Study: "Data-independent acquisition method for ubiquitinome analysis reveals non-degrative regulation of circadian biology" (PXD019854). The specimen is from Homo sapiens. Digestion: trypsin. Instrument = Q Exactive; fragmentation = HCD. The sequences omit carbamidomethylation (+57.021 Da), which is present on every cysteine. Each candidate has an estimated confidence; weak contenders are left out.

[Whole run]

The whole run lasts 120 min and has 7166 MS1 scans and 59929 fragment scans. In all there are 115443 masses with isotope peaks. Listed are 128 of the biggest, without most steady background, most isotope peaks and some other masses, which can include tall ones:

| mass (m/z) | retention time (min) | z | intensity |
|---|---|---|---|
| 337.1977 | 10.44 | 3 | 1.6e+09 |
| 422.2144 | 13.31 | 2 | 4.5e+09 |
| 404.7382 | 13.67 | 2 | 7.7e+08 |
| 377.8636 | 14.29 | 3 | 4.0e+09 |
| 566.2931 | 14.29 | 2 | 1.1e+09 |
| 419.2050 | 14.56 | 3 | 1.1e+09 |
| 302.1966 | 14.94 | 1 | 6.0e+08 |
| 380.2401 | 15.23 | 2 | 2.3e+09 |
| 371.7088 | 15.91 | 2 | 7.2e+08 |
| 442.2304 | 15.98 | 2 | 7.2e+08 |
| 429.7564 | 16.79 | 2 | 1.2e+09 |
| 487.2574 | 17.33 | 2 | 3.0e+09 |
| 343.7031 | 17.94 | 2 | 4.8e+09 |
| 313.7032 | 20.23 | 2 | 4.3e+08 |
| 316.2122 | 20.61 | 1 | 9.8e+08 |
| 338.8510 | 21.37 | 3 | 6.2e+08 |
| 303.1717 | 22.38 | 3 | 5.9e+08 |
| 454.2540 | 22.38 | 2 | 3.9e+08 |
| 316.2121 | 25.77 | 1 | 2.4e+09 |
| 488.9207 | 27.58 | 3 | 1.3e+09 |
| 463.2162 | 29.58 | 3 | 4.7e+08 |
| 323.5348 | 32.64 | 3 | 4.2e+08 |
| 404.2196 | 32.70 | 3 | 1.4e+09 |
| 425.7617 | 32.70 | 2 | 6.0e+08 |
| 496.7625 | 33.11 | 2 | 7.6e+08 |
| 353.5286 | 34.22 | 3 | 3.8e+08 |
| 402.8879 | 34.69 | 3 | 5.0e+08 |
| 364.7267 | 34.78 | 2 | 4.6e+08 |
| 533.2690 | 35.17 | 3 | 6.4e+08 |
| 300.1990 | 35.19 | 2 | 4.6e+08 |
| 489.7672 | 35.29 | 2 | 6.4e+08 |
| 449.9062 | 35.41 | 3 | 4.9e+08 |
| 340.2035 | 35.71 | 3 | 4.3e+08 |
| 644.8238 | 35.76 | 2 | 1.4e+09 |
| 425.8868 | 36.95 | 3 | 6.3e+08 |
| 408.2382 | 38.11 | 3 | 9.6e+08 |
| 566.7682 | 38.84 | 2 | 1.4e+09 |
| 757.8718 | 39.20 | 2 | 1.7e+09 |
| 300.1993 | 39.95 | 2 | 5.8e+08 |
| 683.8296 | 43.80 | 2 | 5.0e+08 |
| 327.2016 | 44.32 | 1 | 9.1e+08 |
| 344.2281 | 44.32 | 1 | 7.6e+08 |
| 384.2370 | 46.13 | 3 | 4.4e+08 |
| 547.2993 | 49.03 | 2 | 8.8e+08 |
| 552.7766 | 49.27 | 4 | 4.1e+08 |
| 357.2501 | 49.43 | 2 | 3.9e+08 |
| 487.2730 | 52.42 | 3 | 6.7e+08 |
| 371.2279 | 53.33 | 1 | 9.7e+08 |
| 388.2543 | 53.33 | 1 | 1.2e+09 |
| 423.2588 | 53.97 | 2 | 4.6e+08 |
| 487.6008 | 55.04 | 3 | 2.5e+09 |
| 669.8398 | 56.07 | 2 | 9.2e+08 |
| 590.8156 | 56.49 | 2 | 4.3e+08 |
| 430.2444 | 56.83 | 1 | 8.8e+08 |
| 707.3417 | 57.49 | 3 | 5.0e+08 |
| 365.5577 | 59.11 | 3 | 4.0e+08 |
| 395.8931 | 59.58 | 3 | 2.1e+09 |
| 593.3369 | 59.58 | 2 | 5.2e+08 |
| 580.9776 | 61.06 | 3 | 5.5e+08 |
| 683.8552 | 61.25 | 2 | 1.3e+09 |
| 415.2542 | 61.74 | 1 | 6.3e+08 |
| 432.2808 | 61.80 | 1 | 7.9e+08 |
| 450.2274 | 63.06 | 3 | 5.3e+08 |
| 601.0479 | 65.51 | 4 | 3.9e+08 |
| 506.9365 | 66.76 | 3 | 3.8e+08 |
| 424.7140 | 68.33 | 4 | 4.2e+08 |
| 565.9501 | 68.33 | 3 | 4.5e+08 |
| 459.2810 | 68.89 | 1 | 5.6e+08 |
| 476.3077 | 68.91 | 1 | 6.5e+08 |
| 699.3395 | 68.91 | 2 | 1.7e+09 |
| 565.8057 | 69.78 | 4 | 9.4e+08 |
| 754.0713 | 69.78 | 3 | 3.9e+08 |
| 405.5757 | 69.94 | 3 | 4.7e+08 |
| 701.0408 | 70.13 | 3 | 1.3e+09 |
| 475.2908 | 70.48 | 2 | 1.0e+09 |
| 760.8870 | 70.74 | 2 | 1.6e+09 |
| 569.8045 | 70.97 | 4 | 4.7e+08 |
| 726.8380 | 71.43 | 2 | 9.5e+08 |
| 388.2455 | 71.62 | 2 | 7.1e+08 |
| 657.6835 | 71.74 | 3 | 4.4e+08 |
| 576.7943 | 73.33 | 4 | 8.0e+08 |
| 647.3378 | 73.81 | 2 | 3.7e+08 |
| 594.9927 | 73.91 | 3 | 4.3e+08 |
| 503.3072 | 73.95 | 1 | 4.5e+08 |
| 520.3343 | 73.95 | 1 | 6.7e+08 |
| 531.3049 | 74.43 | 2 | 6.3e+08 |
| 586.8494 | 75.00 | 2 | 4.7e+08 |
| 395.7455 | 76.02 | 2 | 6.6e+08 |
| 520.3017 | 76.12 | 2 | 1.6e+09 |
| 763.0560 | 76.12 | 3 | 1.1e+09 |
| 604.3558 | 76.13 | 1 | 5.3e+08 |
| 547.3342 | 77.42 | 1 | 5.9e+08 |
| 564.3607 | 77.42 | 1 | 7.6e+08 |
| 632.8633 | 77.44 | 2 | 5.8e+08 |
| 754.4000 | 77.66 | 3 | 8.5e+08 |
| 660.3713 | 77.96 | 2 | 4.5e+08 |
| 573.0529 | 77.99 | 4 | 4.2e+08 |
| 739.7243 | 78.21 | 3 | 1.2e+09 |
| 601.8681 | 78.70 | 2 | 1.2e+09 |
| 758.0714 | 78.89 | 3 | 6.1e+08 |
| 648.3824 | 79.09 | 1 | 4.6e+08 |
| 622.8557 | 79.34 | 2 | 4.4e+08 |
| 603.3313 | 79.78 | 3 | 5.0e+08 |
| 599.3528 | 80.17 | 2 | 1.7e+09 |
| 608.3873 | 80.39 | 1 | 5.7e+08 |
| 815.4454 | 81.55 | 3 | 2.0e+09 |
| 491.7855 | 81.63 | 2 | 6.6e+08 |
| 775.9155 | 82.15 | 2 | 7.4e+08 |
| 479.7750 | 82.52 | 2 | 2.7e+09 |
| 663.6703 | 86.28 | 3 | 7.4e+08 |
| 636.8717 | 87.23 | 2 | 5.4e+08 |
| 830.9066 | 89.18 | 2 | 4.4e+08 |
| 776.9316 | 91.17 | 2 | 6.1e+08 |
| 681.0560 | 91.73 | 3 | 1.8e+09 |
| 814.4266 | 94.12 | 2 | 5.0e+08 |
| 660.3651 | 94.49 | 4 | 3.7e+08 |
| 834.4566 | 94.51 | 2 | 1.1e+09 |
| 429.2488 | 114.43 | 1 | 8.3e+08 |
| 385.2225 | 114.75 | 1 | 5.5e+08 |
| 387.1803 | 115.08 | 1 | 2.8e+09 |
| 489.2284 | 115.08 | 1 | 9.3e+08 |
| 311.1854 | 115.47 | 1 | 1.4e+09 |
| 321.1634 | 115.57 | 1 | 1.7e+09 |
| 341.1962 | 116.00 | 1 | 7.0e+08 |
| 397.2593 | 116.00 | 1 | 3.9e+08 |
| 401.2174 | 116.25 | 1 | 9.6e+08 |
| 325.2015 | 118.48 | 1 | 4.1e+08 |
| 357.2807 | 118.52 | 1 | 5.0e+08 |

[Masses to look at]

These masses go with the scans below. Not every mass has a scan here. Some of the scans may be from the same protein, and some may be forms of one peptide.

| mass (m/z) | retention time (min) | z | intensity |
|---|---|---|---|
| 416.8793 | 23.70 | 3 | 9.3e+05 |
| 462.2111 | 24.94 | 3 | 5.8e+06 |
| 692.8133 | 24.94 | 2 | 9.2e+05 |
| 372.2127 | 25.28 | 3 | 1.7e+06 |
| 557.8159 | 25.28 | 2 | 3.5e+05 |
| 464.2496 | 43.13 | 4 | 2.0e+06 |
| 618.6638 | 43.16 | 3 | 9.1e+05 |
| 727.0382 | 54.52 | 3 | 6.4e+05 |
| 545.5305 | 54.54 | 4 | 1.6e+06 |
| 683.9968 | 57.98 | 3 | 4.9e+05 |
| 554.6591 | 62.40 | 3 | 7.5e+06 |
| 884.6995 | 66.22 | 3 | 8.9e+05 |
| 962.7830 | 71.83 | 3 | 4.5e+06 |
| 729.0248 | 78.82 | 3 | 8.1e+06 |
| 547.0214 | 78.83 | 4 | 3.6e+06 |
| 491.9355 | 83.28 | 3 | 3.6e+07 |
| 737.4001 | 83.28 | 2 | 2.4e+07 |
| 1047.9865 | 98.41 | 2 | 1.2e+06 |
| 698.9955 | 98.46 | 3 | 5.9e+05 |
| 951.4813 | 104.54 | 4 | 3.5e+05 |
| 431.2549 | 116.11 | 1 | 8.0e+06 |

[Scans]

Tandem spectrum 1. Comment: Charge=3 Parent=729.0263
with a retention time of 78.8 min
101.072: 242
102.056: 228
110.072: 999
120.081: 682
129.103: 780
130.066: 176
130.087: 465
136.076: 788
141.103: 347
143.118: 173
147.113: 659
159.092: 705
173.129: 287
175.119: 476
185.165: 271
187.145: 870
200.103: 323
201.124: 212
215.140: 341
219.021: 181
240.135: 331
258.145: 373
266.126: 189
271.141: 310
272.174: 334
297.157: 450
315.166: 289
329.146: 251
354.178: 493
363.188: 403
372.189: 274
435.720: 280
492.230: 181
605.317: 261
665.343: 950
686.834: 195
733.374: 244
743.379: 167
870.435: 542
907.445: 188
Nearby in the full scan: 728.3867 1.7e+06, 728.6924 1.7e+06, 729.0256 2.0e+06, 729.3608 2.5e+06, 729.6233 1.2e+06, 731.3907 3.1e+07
Best match: EK(gg)AQELSDWIHQLESEK as its M+1 isotope
P(correct): 90%
Peak assignments: {"147.113": "y1", "363.188": "y3", "492.230": "y4", "605.317": "y5", "733.374": "y6", "870.435": "y7", "435.720": "y7++", "372.189": "b2", "129.103": "y1-H2O", "130.087": "y1-NH3", "258.145": "y2-H2O", "354.178": "b2-H2O", "102.056": "a1", "329.146": "int(AQE)", "101.072": "imm. Q", "110.072": "imm. H", "159.092": "imm. W"}

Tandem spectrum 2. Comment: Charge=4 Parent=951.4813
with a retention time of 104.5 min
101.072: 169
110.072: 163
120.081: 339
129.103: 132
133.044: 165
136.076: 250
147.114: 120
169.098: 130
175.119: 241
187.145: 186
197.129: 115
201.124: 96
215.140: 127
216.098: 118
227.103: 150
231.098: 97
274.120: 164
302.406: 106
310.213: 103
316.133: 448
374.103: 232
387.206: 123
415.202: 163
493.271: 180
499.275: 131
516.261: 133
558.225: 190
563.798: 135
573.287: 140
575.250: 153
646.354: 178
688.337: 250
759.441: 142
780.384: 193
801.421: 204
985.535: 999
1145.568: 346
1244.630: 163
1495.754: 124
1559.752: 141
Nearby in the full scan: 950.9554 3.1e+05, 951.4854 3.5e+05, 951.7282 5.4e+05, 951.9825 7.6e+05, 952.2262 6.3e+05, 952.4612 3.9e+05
Best match: QDM(ox)LAILLTEVSQQAAK(gg)CIPAM(ox)VCPELTEQIR
P(correct): 90%
Peak assignments: {"175.119": "y1", "646.354": "y5", "759.441": "y6", "985.535": "y8", "493.271": "y8++", "1145.568": "y9", "573.287": "y9++", "1244.630": "y10", "1559.752": "y13", "780.384": "y13++", "575.250": "b5", "688.337": "b6", "801.421": "b7", "1495.754": "y13-CH4SO", "374.103": "b3-NH3", "558.225": "b5-NH3", "101.072": "a1", "216.098": "a2", "169.098": "int(PA)", "187.145": "int(LT-CO)", "197.129": "int(LT-H2O)", "215.140": "int(LT)", "227.103": "int(PE)", "231.098": "int(TE)", "316.133": "int(PAM(ox))", "415.202": "int(PAM(ox)V)", "516.261": "int(K(gg)CI)", "133.044": "imm. C(cam)"}

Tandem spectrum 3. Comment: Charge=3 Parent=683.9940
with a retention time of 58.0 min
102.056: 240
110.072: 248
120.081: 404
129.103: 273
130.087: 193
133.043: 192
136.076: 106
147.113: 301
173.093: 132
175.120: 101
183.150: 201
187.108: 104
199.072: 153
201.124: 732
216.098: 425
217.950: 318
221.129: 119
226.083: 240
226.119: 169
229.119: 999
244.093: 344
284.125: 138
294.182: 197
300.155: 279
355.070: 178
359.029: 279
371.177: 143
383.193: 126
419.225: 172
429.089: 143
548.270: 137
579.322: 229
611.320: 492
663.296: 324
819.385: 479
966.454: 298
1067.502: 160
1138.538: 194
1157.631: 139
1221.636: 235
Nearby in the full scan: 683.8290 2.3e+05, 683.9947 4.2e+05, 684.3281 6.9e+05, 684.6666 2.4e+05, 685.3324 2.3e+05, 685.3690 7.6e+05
Best match: NENTCPLPQEM(ox)K(gg)ALFK
P(correct): 90%
Peak assignments: {"147.113": "y1", "294.182": "y2", "1221.636": "y9", "611.320": "y9++", "244.093": "b2", "129.103": "y1-H2O", "130.087": "y1-NH3", "1157.631": "y9-CH4SO", "579.322": "y9-CH4SO++", "226.083": "b2-H2O", "216.098": "a2", "371.177": "int(CPL)", "102.056": "imm. E", "120.081": "imm. F", "133.043": "imm. C(cam)"}

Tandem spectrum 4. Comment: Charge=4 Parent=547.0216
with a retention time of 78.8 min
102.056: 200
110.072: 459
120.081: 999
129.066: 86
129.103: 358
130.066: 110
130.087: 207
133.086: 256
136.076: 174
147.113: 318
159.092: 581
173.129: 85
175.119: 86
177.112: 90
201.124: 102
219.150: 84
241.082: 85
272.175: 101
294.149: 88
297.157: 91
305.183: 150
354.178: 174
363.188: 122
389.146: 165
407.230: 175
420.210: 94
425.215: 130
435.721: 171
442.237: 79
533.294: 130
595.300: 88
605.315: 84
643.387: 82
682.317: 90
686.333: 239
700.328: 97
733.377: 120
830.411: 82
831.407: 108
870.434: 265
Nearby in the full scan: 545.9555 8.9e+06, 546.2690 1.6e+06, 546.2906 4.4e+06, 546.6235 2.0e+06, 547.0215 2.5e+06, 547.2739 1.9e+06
Best match: EK(gg)AQELSDWIHQLESEK as its M+1 isotope
P(correct): 90%
Peak assignments: {"147.113": "y1", "363.188": "y3", "605.315": "y5", "733.377": "y6", "870.434": "y7", "435.721": "y7++", "686.333": "y11++", "700.328": "b5", "129.103": "y1-H2O", "130.087": "y1-NH3", "354.178": "b2-H2O", "425.215": "b3-H2O", "682.317": "b5-H2O", "102.056": "a1", "173.129": "int(LS-CO)", "201.124": "int(LS)", "389.146": "int(SDW)", "110.072": "imm. H", "159.092": "imm. W"}

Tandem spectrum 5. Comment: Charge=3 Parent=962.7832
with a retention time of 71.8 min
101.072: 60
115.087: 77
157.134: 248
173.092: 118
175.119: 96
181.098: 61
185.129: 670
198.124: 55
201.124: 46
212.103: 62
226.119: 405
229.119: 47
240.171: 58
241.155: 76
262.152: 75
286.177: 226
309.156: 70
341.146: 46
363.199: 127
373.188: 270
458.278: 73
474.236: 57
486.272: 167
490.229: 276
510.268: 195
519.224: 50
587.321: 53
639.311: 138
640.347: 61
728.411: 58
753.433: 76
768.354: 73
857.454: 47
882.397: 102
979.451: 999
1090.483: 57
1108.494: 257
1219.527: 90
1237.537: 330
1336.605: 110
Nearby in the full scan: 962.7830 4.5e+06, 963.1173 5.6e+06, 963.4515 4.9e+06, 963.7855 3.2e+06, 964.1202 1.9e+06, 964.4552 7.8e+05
Best match: LATPQFIK(gg)EM(ox)CTVEEPNEEFTSR
P(correct): 99%
Peak assignments: {"175.119": "y1", "262.152": "y2", "363.199": "y3", "510.268": "y4", "639.311": "y5", "768.354": "y6", "882.397": "y7", "979.451": "y8", "490.229": "y8++", "1108.494": "y9", "1237.537": "y10", "1336.605": "y11", "185.129": "b2", "286.177": "b3", "1090.483": "y9-H2O", "1219.527": "y10-H2O", "640.347": "b6-H2O", "753.433": "b7-H2O", "157.134": "a2", "173.092": "int(AT)", "198.124": "int(PQ-CO)", "201.124": "int(TV)", "212.103": "int(PN)", "226.119": "int(PQ)", "229.119": "int(VE)", "341.146": "int(EPN)", "373.188": "int(PQF)", "474.236": "int(TPQF)", "486.272": "int(PQFI)", "519.224": "int(K(gg)EM(ox))", "728.411": "int(PQFIK(gg))", "857.454": "int(PQFIK(gg)E)", "101.072": "imm. Q"}

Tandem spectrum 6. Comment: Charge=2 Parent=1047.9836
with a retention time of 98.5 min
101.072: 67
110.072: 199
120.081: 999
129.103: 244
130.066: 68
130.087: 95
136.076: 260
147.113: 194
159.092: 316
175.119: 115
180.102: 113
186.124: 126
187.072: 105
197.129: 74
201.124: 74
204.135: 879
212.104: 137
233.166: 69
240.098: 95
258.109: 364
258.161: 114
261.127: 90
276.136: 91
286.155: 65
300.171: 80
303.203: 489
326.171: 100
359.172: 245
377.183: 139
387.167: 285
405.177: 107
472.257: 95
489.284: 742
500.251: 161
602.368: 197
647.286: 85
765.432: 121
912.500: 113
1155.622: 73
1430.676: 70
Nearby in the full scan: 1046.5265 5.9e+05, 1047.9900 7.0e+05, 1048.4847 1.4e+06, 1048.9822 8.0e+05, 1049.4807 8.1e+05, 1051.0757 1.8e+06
Best match: EGAFLM(ox)DCGSVFYIWVGK
P(correct): 99%
Peak assignments: {"147.113": "y1", "204.135": "y2", "303.203": "y3", "489.284": "y4", "602.368": "y5", "765.432": "y6", "912.500": "y7", "1155.622": "y10", "1430.676": "y12", "187.072": "b2", "258.109": "b3", "405.177": "b4", "129.103": "y1-H2O", "130.087": "y1-NH3", "186.124": "y2-H2O", "472.257": "y4-NH3", "240.098": "b3-H2O", "387.167": "b4-H2O", "500.251": "b5-H2O", "647.286": "b6-H2O", "377.183": "a4", "258.161": "int(WV-CO)", "261.127": "int(LM(ox))", "276.136": "int(GAF)", "286.155": "int(WV)", "300.171": "int(IW)", "120.081": "imm. F", "136.076": "imm. Y", "159.092": "imm. W"}

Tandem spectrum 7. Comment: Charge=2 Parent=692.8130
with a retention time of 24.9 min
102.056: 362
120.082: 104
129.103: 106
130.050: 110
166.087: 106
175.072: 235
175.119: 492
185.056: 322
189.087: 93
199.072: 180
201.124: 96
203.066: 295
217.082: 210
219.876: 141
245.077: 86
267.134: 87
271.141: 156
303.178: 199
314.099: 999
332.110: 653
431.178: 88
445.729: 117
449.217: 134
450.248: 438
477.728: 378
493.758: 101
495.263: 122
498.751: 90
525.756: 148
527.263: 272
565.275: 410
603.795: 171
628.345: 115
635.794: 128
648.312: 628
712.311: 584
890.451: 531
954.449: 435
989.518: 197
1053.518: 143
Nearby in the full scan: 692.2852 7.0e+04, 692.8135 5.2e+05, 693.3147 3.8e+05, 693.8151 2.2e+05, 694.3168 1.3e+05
Best match: DSEVK(gg)M(ox)DFQR
P(correct): 99%
Peak assignments: {"175.119": "y1", "303.178": "y2", "450.248": "y3", "565.275": "y4", "712.311": "y5", "954.449": "y6", "477.728": "y6++", "1053.518": "y7", "527.263": "y7++", "203.066": "b2", "332.110": "b3", "431.178": "b4", "648.312": "y5-CH4SO", "890.451": "y6-CH4SO", "445.729": "y6-CH4SO++", "989.518": "y7-CH4SO", "495.263": "y7-CH4SO++", "185.056": "b2-H2O", "314.099": "b3-H2O", "175.072": "a2", "189.087": "int(SE-CO)", "199.072": "int(SE-H2O)", "217.082": "int(SE)", "102.056": "imm. E", "120.082": "imm. F"}

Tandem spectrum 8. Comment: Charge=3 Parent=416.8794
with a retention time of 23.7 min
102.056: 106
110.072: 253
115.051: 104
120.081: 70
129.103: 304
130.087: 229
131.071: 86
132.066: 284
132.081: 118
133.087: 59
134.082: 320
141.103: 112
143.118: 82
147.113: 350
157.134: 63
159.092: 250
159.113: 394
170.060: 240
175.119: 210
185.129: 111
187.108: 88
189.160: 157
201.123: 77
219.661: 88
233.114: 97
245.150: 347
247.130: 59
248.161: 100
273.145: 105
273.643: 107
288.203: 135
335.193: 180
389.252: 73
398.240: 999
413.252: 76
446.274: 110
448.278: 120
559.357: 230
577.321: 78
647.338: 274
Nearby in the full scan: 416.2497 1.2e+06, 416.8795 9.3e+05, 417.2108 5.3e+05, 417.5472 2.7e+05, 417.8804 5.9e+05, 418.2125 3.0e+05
Best match: WENK(gg)ELSTK
P(correct): 99%
Peak assignments: {"147.113": "y1", "248.161": "y2", "335.193": "y3", "448.278": "y4", "577.321": "y5", "129.103": "y1-H2O", "130.087": "y1-NH3", "102.056": "imm. E", "159.092": "imm. W"}

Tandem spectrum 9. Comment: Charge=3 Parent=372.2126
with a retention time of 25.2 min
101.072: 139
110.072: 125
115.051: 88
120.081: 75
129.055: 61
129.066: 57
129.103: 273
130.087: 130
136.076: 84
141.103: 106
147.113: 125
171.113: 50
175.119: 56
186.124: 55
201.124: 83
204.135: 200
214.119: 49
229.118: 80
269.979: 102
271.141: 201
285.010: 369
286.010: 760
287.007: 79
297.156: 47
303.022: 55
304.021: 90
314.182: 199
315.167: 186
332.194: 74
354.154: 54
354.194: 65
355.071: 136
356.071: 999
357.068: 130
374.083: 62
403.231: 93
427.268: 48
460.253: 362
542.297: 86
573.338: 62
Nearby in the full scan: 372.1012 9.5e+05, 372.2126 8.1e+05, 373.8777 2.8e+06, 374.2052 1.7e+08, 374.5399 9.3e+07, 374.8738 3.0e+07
Best match: AK(gg)LDLGAQGK
P(correct): 99%
Peak assignments: {"147.113": "y1", "204.135": "y2", "332.194": "y3", "403.231": "y4", "460.253": "y5", "573.338": "y6", "314.182": "b2", "427.268": "b3", "542.297": "b4", "129.103": "y1-H2O", "130.087": "y1-NH3", "186.124": "y2-H2O", "315.167": "y3-NH3", "297.156": "b2-NH3", "101.072": "imm. Q"}

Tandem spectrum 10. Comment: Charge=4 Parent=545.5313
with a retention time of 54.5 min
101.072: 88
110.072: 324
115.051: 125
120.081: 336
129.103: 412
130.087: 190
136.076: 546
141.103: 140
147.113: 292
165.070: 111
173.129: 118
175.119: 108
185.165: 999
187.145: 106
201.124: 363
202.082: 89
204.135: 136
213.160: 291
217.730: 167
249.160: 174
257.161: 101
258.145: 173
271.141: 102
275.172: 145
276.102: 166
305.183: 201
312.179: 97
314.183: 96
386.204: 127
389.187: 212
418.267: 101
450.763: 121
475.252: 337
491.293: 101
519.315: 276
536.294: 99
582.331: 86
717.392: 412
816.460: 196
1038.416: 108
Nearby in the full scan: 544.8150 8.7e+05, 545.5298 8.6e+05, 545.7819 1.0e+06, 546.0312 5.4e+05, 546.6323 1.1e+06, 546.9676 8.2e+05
Best match: VLSNM(ox)GAHFGGYLVK(gg)AEQK
P(correct): 90%
Peak assignments: {"147.113": "y1", "275.172": "y2", "475.252": "y4", "717.392": "y5", "816.460": "y6", "213.160": "b2", "129.103": "y1-H2O", "130.087": "y1-NH3", "257.161": "y2-H2O", "258.145": "y2-NH3", "386.204": "y3-H2O", "185.165": "a2", "115.051": "int(GG)", "173.129": "int(LS-CO)", "201.124": "int(LS)", "202.082": "int(SN)", "276.102": "int(M(ox)GA)", "314.183": "int(K(gg)A)", "101.072": "imm. Q", "110.072": "imm. H", "120.081": "imm. F", "136.076": "imm. Y"}

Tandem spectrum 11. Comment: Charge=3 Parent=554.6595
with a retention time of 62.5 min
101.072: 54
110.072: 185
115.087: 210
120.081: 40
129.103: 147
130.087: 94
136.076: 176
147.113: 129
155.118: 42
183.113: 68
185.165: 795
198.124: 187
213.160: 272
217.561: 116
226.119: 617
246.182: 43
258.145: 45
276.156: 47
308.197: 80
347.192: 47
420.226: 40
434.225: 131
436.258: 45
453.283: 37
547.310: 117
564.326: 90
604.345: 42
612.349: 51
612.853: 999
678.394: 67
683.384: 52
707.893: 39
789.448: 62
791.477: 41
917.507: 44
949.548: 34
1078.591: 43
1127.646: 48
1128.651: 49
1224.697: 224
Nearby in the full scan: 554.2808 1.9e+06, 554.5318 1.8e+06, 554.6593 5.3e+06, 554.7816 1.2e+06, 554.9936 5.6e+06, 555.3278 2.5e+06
Best match: IVPQPPLQK(gg)LSAEK
P(correct): 99%
Peak assignments: {"147.113": "y1", "276.156": "y2", "347.192": "y3", "434.225": "y4", "547.310": "y5", "789.448": "y6", "917.507": "y7", "1127.646": "y9", "564.326": "y9++", "1224.697": "y10", "612.853": "y10++", "213.160": "b2", "129.103": "y1-H2O", "130.087": "y1-NH3", "258.145": "y2-H2O", "604.345": "y10-NH3++", "185.165": "a2", "198.124": "int(PQ-CO)", "226.119": "int(PQ)", "308.197": "int(PPL)", "420.226": "int(PQPP)", "436.258": "int(QPPL)", "678.394": "int(PPLQK(gg))", "791.477": "int(PPLQK(gg)L)", "101.072": "imm. Q", "1128.651": "y9 isotope"}

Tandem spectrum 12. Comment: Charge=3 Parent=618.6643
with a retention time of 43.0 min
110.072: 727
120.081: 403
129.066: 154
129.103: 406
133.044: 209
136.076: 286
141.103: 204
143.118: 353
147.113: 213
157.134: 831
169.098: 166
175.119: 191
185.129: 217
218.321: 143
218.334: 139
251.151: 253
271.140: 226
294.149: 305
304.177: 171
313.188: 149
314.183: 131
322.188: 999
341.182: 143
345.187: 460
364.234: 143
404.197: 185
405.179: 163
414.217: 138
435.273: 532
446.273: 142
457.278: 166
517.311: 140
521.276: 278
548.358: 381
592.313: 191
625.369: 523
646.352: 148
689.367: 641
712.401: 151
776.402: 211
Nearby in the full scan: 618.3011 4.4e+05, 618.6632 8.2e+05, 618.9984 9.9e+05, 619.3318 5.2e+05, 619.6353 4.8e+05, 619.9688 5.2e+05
Best match: ALHLLK(gg)AGCSPAVQM(ox)K
P(correct): 99%
Peak assignments: {"147.113": "y1", "294.149": "y2", "521.276": "y4", "592.313": "y5", "689.367": "y6", "345.187": "y6++", "776.402": "y7", "185.129": "b2", "322.188": "b3", "435.273": "b4", "548.358": "b5", "129.103": "y1-H2O", "404.197": "y3-H2O", "405.179": "y3-NH3", "457.278": "y4-CH4SO", "625.369": "y6-CH4SO", "313.188": "y6-CH4SO++", "712.401": "y7-CH4SO", "304.177": "b3-H2O", "157.134": "a2", "129.066": "int(AG)", "141.103": "int(PA-CO)", "169.098": "int(PA)", "251.151": "int(LH)", "314.183": "int(K(gg)A)", "364.234": "int(LHL)", "110.072": "imm. H", "133.044": "imm. C(cam)"}

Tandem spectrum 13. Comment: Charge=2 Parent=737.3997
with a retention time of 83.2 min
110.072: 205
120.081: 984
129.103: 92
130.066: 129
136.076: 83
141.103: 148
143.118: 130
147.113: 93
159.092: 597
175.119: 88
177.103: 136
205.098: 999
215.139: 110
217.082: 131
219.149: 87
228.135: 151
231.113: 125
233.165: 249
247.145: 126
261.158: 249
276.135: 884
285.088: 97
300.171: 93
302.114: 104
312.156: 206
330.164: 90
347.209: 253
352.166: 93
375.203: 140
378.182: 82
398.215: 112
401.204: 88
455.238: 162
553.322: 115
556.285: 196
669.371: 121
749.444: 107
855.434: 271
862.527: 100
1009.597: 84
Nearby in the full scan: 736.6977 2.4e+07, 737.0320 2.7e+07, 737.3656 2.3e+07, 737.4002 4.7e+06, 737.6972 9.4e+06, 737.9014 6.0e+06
Best match: DTLAFLM(ox)IHLQR
P(correct): 90%
Peak assignments: {"175.119": "y1", "553.322": "y4", "217.082": "b2", "330.164": "b3", "401.204": "b4", "749.444": "y6-CH4SO", "862.527": "y7-CH4SO", "1009.597": "y8-CH4SO", "312.156": "b3-H2O", "110.072": "imm. H", "120.081": "imm. F"}
Likely co-fragmented peptide: FGAVFLWDSGSSVGEITGHNK, 3+, precursor 736.70. Ions: y1 147.113, b2 205.098, y2 261.158, b3 276.135, b4 375.203, y3 398.215, y4 455.238, y5 556.285, y6 669.371, y8 855.434

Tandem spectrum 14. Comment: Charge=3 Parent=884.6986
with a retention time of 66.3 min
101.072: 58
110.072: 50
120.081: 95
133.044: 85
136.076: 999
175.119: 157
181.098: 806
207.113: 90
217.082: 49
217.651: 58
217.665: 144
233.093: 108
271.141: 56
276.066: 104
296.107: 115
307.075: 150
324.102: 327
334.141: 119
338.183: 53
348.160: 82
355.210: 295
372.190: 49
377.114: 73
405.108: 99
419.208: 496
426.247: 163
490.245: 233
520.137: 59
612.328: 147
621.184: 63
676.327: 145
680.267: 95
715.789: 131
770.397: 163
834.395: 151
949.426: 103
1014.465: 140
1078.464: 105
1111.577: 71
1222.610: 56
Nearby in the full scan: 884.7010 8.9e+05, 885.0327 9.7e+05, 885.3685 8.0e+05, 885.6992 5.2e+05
Best match: YCTDCDEIQFK(gg)EDGTWAPM(ox)R
P(correct): 90%
Peak assignments: {"175.119": "y1", "419.208": "y3", "490.245": "y4", "676.327": "y5", "834.395": "y7", "949.426": "y8", "1078.464": "y9", "324.102": "b2", "355.210": "y3-CH4SO", "426.247": "y4-CH4SO", "612.328": "y5-CH4SO", "770.397": "y7-CH4SO", "1014.465": "y9-CH4SO", "296.107": "a2", "217.082": "int(TD)", "276.066": "int(DC)", "372.190": "int(K(gg)E)", "377.114": "int(CTD)", "405.108": "int(CDE)", "520.137": "int(DCDE)", "101.072": "imm. Q", "120.081": "imm. F", "133.044": "imm. C(cam)", "136.076": "imm. Y"}

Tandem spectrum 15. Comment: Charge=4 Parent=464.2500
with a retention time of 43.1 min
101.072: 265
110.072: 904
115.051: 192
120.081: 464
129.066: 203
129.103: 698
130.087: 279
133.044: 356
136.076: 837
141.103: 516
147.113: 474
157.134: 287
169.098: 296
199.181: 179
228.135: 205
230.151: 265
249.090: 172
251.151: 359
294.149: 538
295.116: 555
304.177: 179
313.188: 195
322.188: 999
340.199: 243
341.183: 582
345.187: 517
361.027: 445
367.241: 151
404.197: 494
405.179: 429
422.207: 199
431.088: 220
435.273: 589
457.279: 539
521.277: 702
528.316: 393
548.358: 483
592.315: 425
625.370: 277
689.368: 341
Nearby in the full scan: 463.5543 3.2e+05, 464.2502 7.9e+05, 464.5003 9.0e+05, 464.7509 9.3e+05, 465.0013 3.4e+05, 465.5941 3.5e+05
The same neutral mass as scan 12, at another charge and at about the same time. Shared peaks include that scan's b4, b5, y1, y2, y4, y5, y6 and y6++.
Best match: ALHLLK(gg)AGCSPAVQM(ox)K
P(correct): 99%
Peak assignments: {"147.113": "y1", "294.149": "y2", "422.207": "y3", "521.277": "y4", "592.315": "y5", "689.368": "y6", "345.187": "y6++", "322.188": "b3", "435.273": "b4", "548.358": "b5", "129.103": "y1-H2O", "130.087": "y1-NH3", "230.151": "y2-CH4SO", "404.197": "y3-H2O", "405.179": "y3-NH3", "457.279": "y4-CH4SO", "528.316": "y5-CH4SO", "625.370": "y6-CH4SO", "313.188": "y6-CH4SO++", "304.177": "b3-H2O", "157.134": "a2", "129.066": "int(AG)", "141.103": "int(PA-CO)", "169.098": "int(PA)", "228.135": "int(VQ)", "251.151": "int(LH)", "101.072": "imm. Q", "110.072": "imm. H", "133.044": "imm. C(cam)"}

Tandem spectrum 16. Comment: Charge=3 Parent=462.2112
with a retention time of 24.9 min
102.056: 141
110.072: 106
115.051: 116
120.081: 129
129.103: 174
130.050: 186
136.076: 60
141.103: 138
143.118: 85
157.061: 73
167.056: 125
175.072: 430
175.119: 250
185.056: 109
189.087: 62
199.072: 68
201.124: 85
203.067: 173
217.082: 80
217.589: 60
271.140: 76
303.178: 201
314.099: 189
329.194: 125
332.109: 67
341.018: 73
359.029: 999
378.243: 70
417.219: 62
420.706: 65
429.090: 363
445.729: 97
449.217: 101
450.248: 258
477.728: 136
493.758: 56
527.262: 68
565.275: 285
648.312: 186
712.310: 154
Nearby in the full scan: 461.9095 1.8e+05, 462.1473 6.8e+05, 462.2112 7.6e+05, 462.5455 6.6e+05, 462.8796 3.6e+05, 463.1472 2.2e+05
Same neutral mass as scan 7, in a different charge state and at about the same time. Recurring here: scan 7's b3, y1, y2, y3, y4, y5, y6++ and y7++.
Best match: DSEVK(gg)M(ox)DFQR
P(correct): 99%
Peak assignments: {"175.119": "y1", "303.178": "y2", "450.248": "y3", "565.275": "y4", "712.310": "y5", "477.728": "y6++", "527.262": "y7++", "203.067": "b2", "332.109": "b3", "648.312": "y5-CH4SO", "445.729": "y6-CH4SO++", "185.056": "b2-H2O", "314.099": "b3-H2O", "175.072": "a2", "102.056": "imm. E", "120.081": "imm. F"}

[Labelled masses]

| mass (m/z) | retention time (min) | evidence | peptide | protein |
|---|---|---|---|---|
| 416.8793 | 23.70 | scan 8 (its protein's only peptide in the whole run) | WENK(gg)ELSTK | ZNF181 (or a close relative) (rests on one peptide) |
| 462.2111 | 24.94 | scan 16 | DSEVK(gg)M(ox)DFQR | ZRANB1 |
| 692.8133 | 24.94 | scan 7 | DSEVK(gg)M(ox)DFQR | ZRANB1 |
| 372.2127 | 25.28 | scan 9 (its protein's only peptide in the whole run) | AK(gg)LDLGAQGK | CBX4 (rests on one peptide) |
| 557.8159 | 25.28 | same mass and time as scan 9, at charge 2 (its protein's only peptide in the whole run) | AK(gg)LDLGAQGK | CBX4 (rests on one peptide) |
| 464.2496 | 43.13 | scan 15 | ALHLLK(gg)AGCSPAVQM(ox)K | PIAS1 |
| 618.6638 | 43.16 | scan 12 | ALHLLK(gg)AGCSPAVQM(ox)K | PIAS1 |
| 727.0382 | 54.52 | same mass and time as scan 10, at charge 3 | VLSNM(ox)GAHFGGYLVK(gg)AEQK | TNNT1 |
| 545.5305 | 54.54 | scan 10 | VLSNM(ox)GAHFGGYLVK(gg)AEQK | TNNT1 |
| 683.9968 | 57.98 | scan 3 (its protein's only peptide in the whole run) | NENTCPLPQEM(ox)K(gg)ALFK | SECISBP2 (rests on one peptide) |
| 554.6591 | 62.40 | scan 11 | IVPQPPLQK(gg)LSAEK | SEC24B |
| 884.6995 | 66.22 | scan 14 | YCTDCDEIQFK(gg)EDGTWAPM(ox)R | PIAS1 |
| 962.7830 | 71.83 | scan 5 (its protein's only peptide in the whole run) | LATPQFIK(gg)EM(ox)CTVEEPNEEFTSR | CLOCK (rests on one peptide) |
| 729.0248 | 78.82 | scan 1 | EK(gg)AQELSDWIHQLESEK as its M+1 isotope | TNNT1 |
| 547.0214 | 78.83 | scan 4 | EK(gg)AQELSDWIHQLESEK as its M+1 isotope | TNNT1 |
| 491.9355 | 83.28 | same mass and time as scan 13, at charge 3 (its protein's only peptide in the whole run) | DTLAFLM(ox)IHLQR | RACGAP1 (rests on one peptide) |
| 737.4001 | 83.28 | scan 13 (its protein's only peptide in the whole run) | DTLAFLM(ox)IHLQR | RACGAP1 (rests on one peptide) |
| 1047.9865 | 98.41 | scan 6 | EGAFLM(ox)DCGSVFYIWVGK | SEC24B |
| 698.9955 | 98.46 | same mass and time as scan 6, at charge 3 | EGAFLM(ox)DCGSVFYIWVGK | SEC24B |
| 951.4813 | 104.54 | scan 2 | QDM(ox)LAILLTEVSQQAAK(gg)CIPAM(ox)VCPELTEQIR | ZRANB1 |
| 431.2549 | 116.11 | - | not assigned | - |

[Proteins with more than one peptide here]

- Scans 1, 4 and 10: 2 peptides of Troponin T, slow skeletal muscle (TNNT1, P13805). These scans cover residues 153-171 and 221-237 of its 278 residues.
- Scans 2, 7 and 16: 2 peptides of Ubiquitin thioesterase ZRANB1 (ZRANB1, Q9UGI0). These scans cover residues 223-232 and 325-356 of its 708 residues.
- Scans 6 and 11: 2 peptides of Protein transport protein Sec24B (SEC24B, O95487). These scans cover residues 1139-1152 and 1156-1173 of its 1268 residues.
- Scans 12, 14 and 15: 2 peptides of E3 SUMO-protein ligase PIAS1 (PIAS1, O75925). These scans cover residues 41-56 and 398-417 of its 651 residues.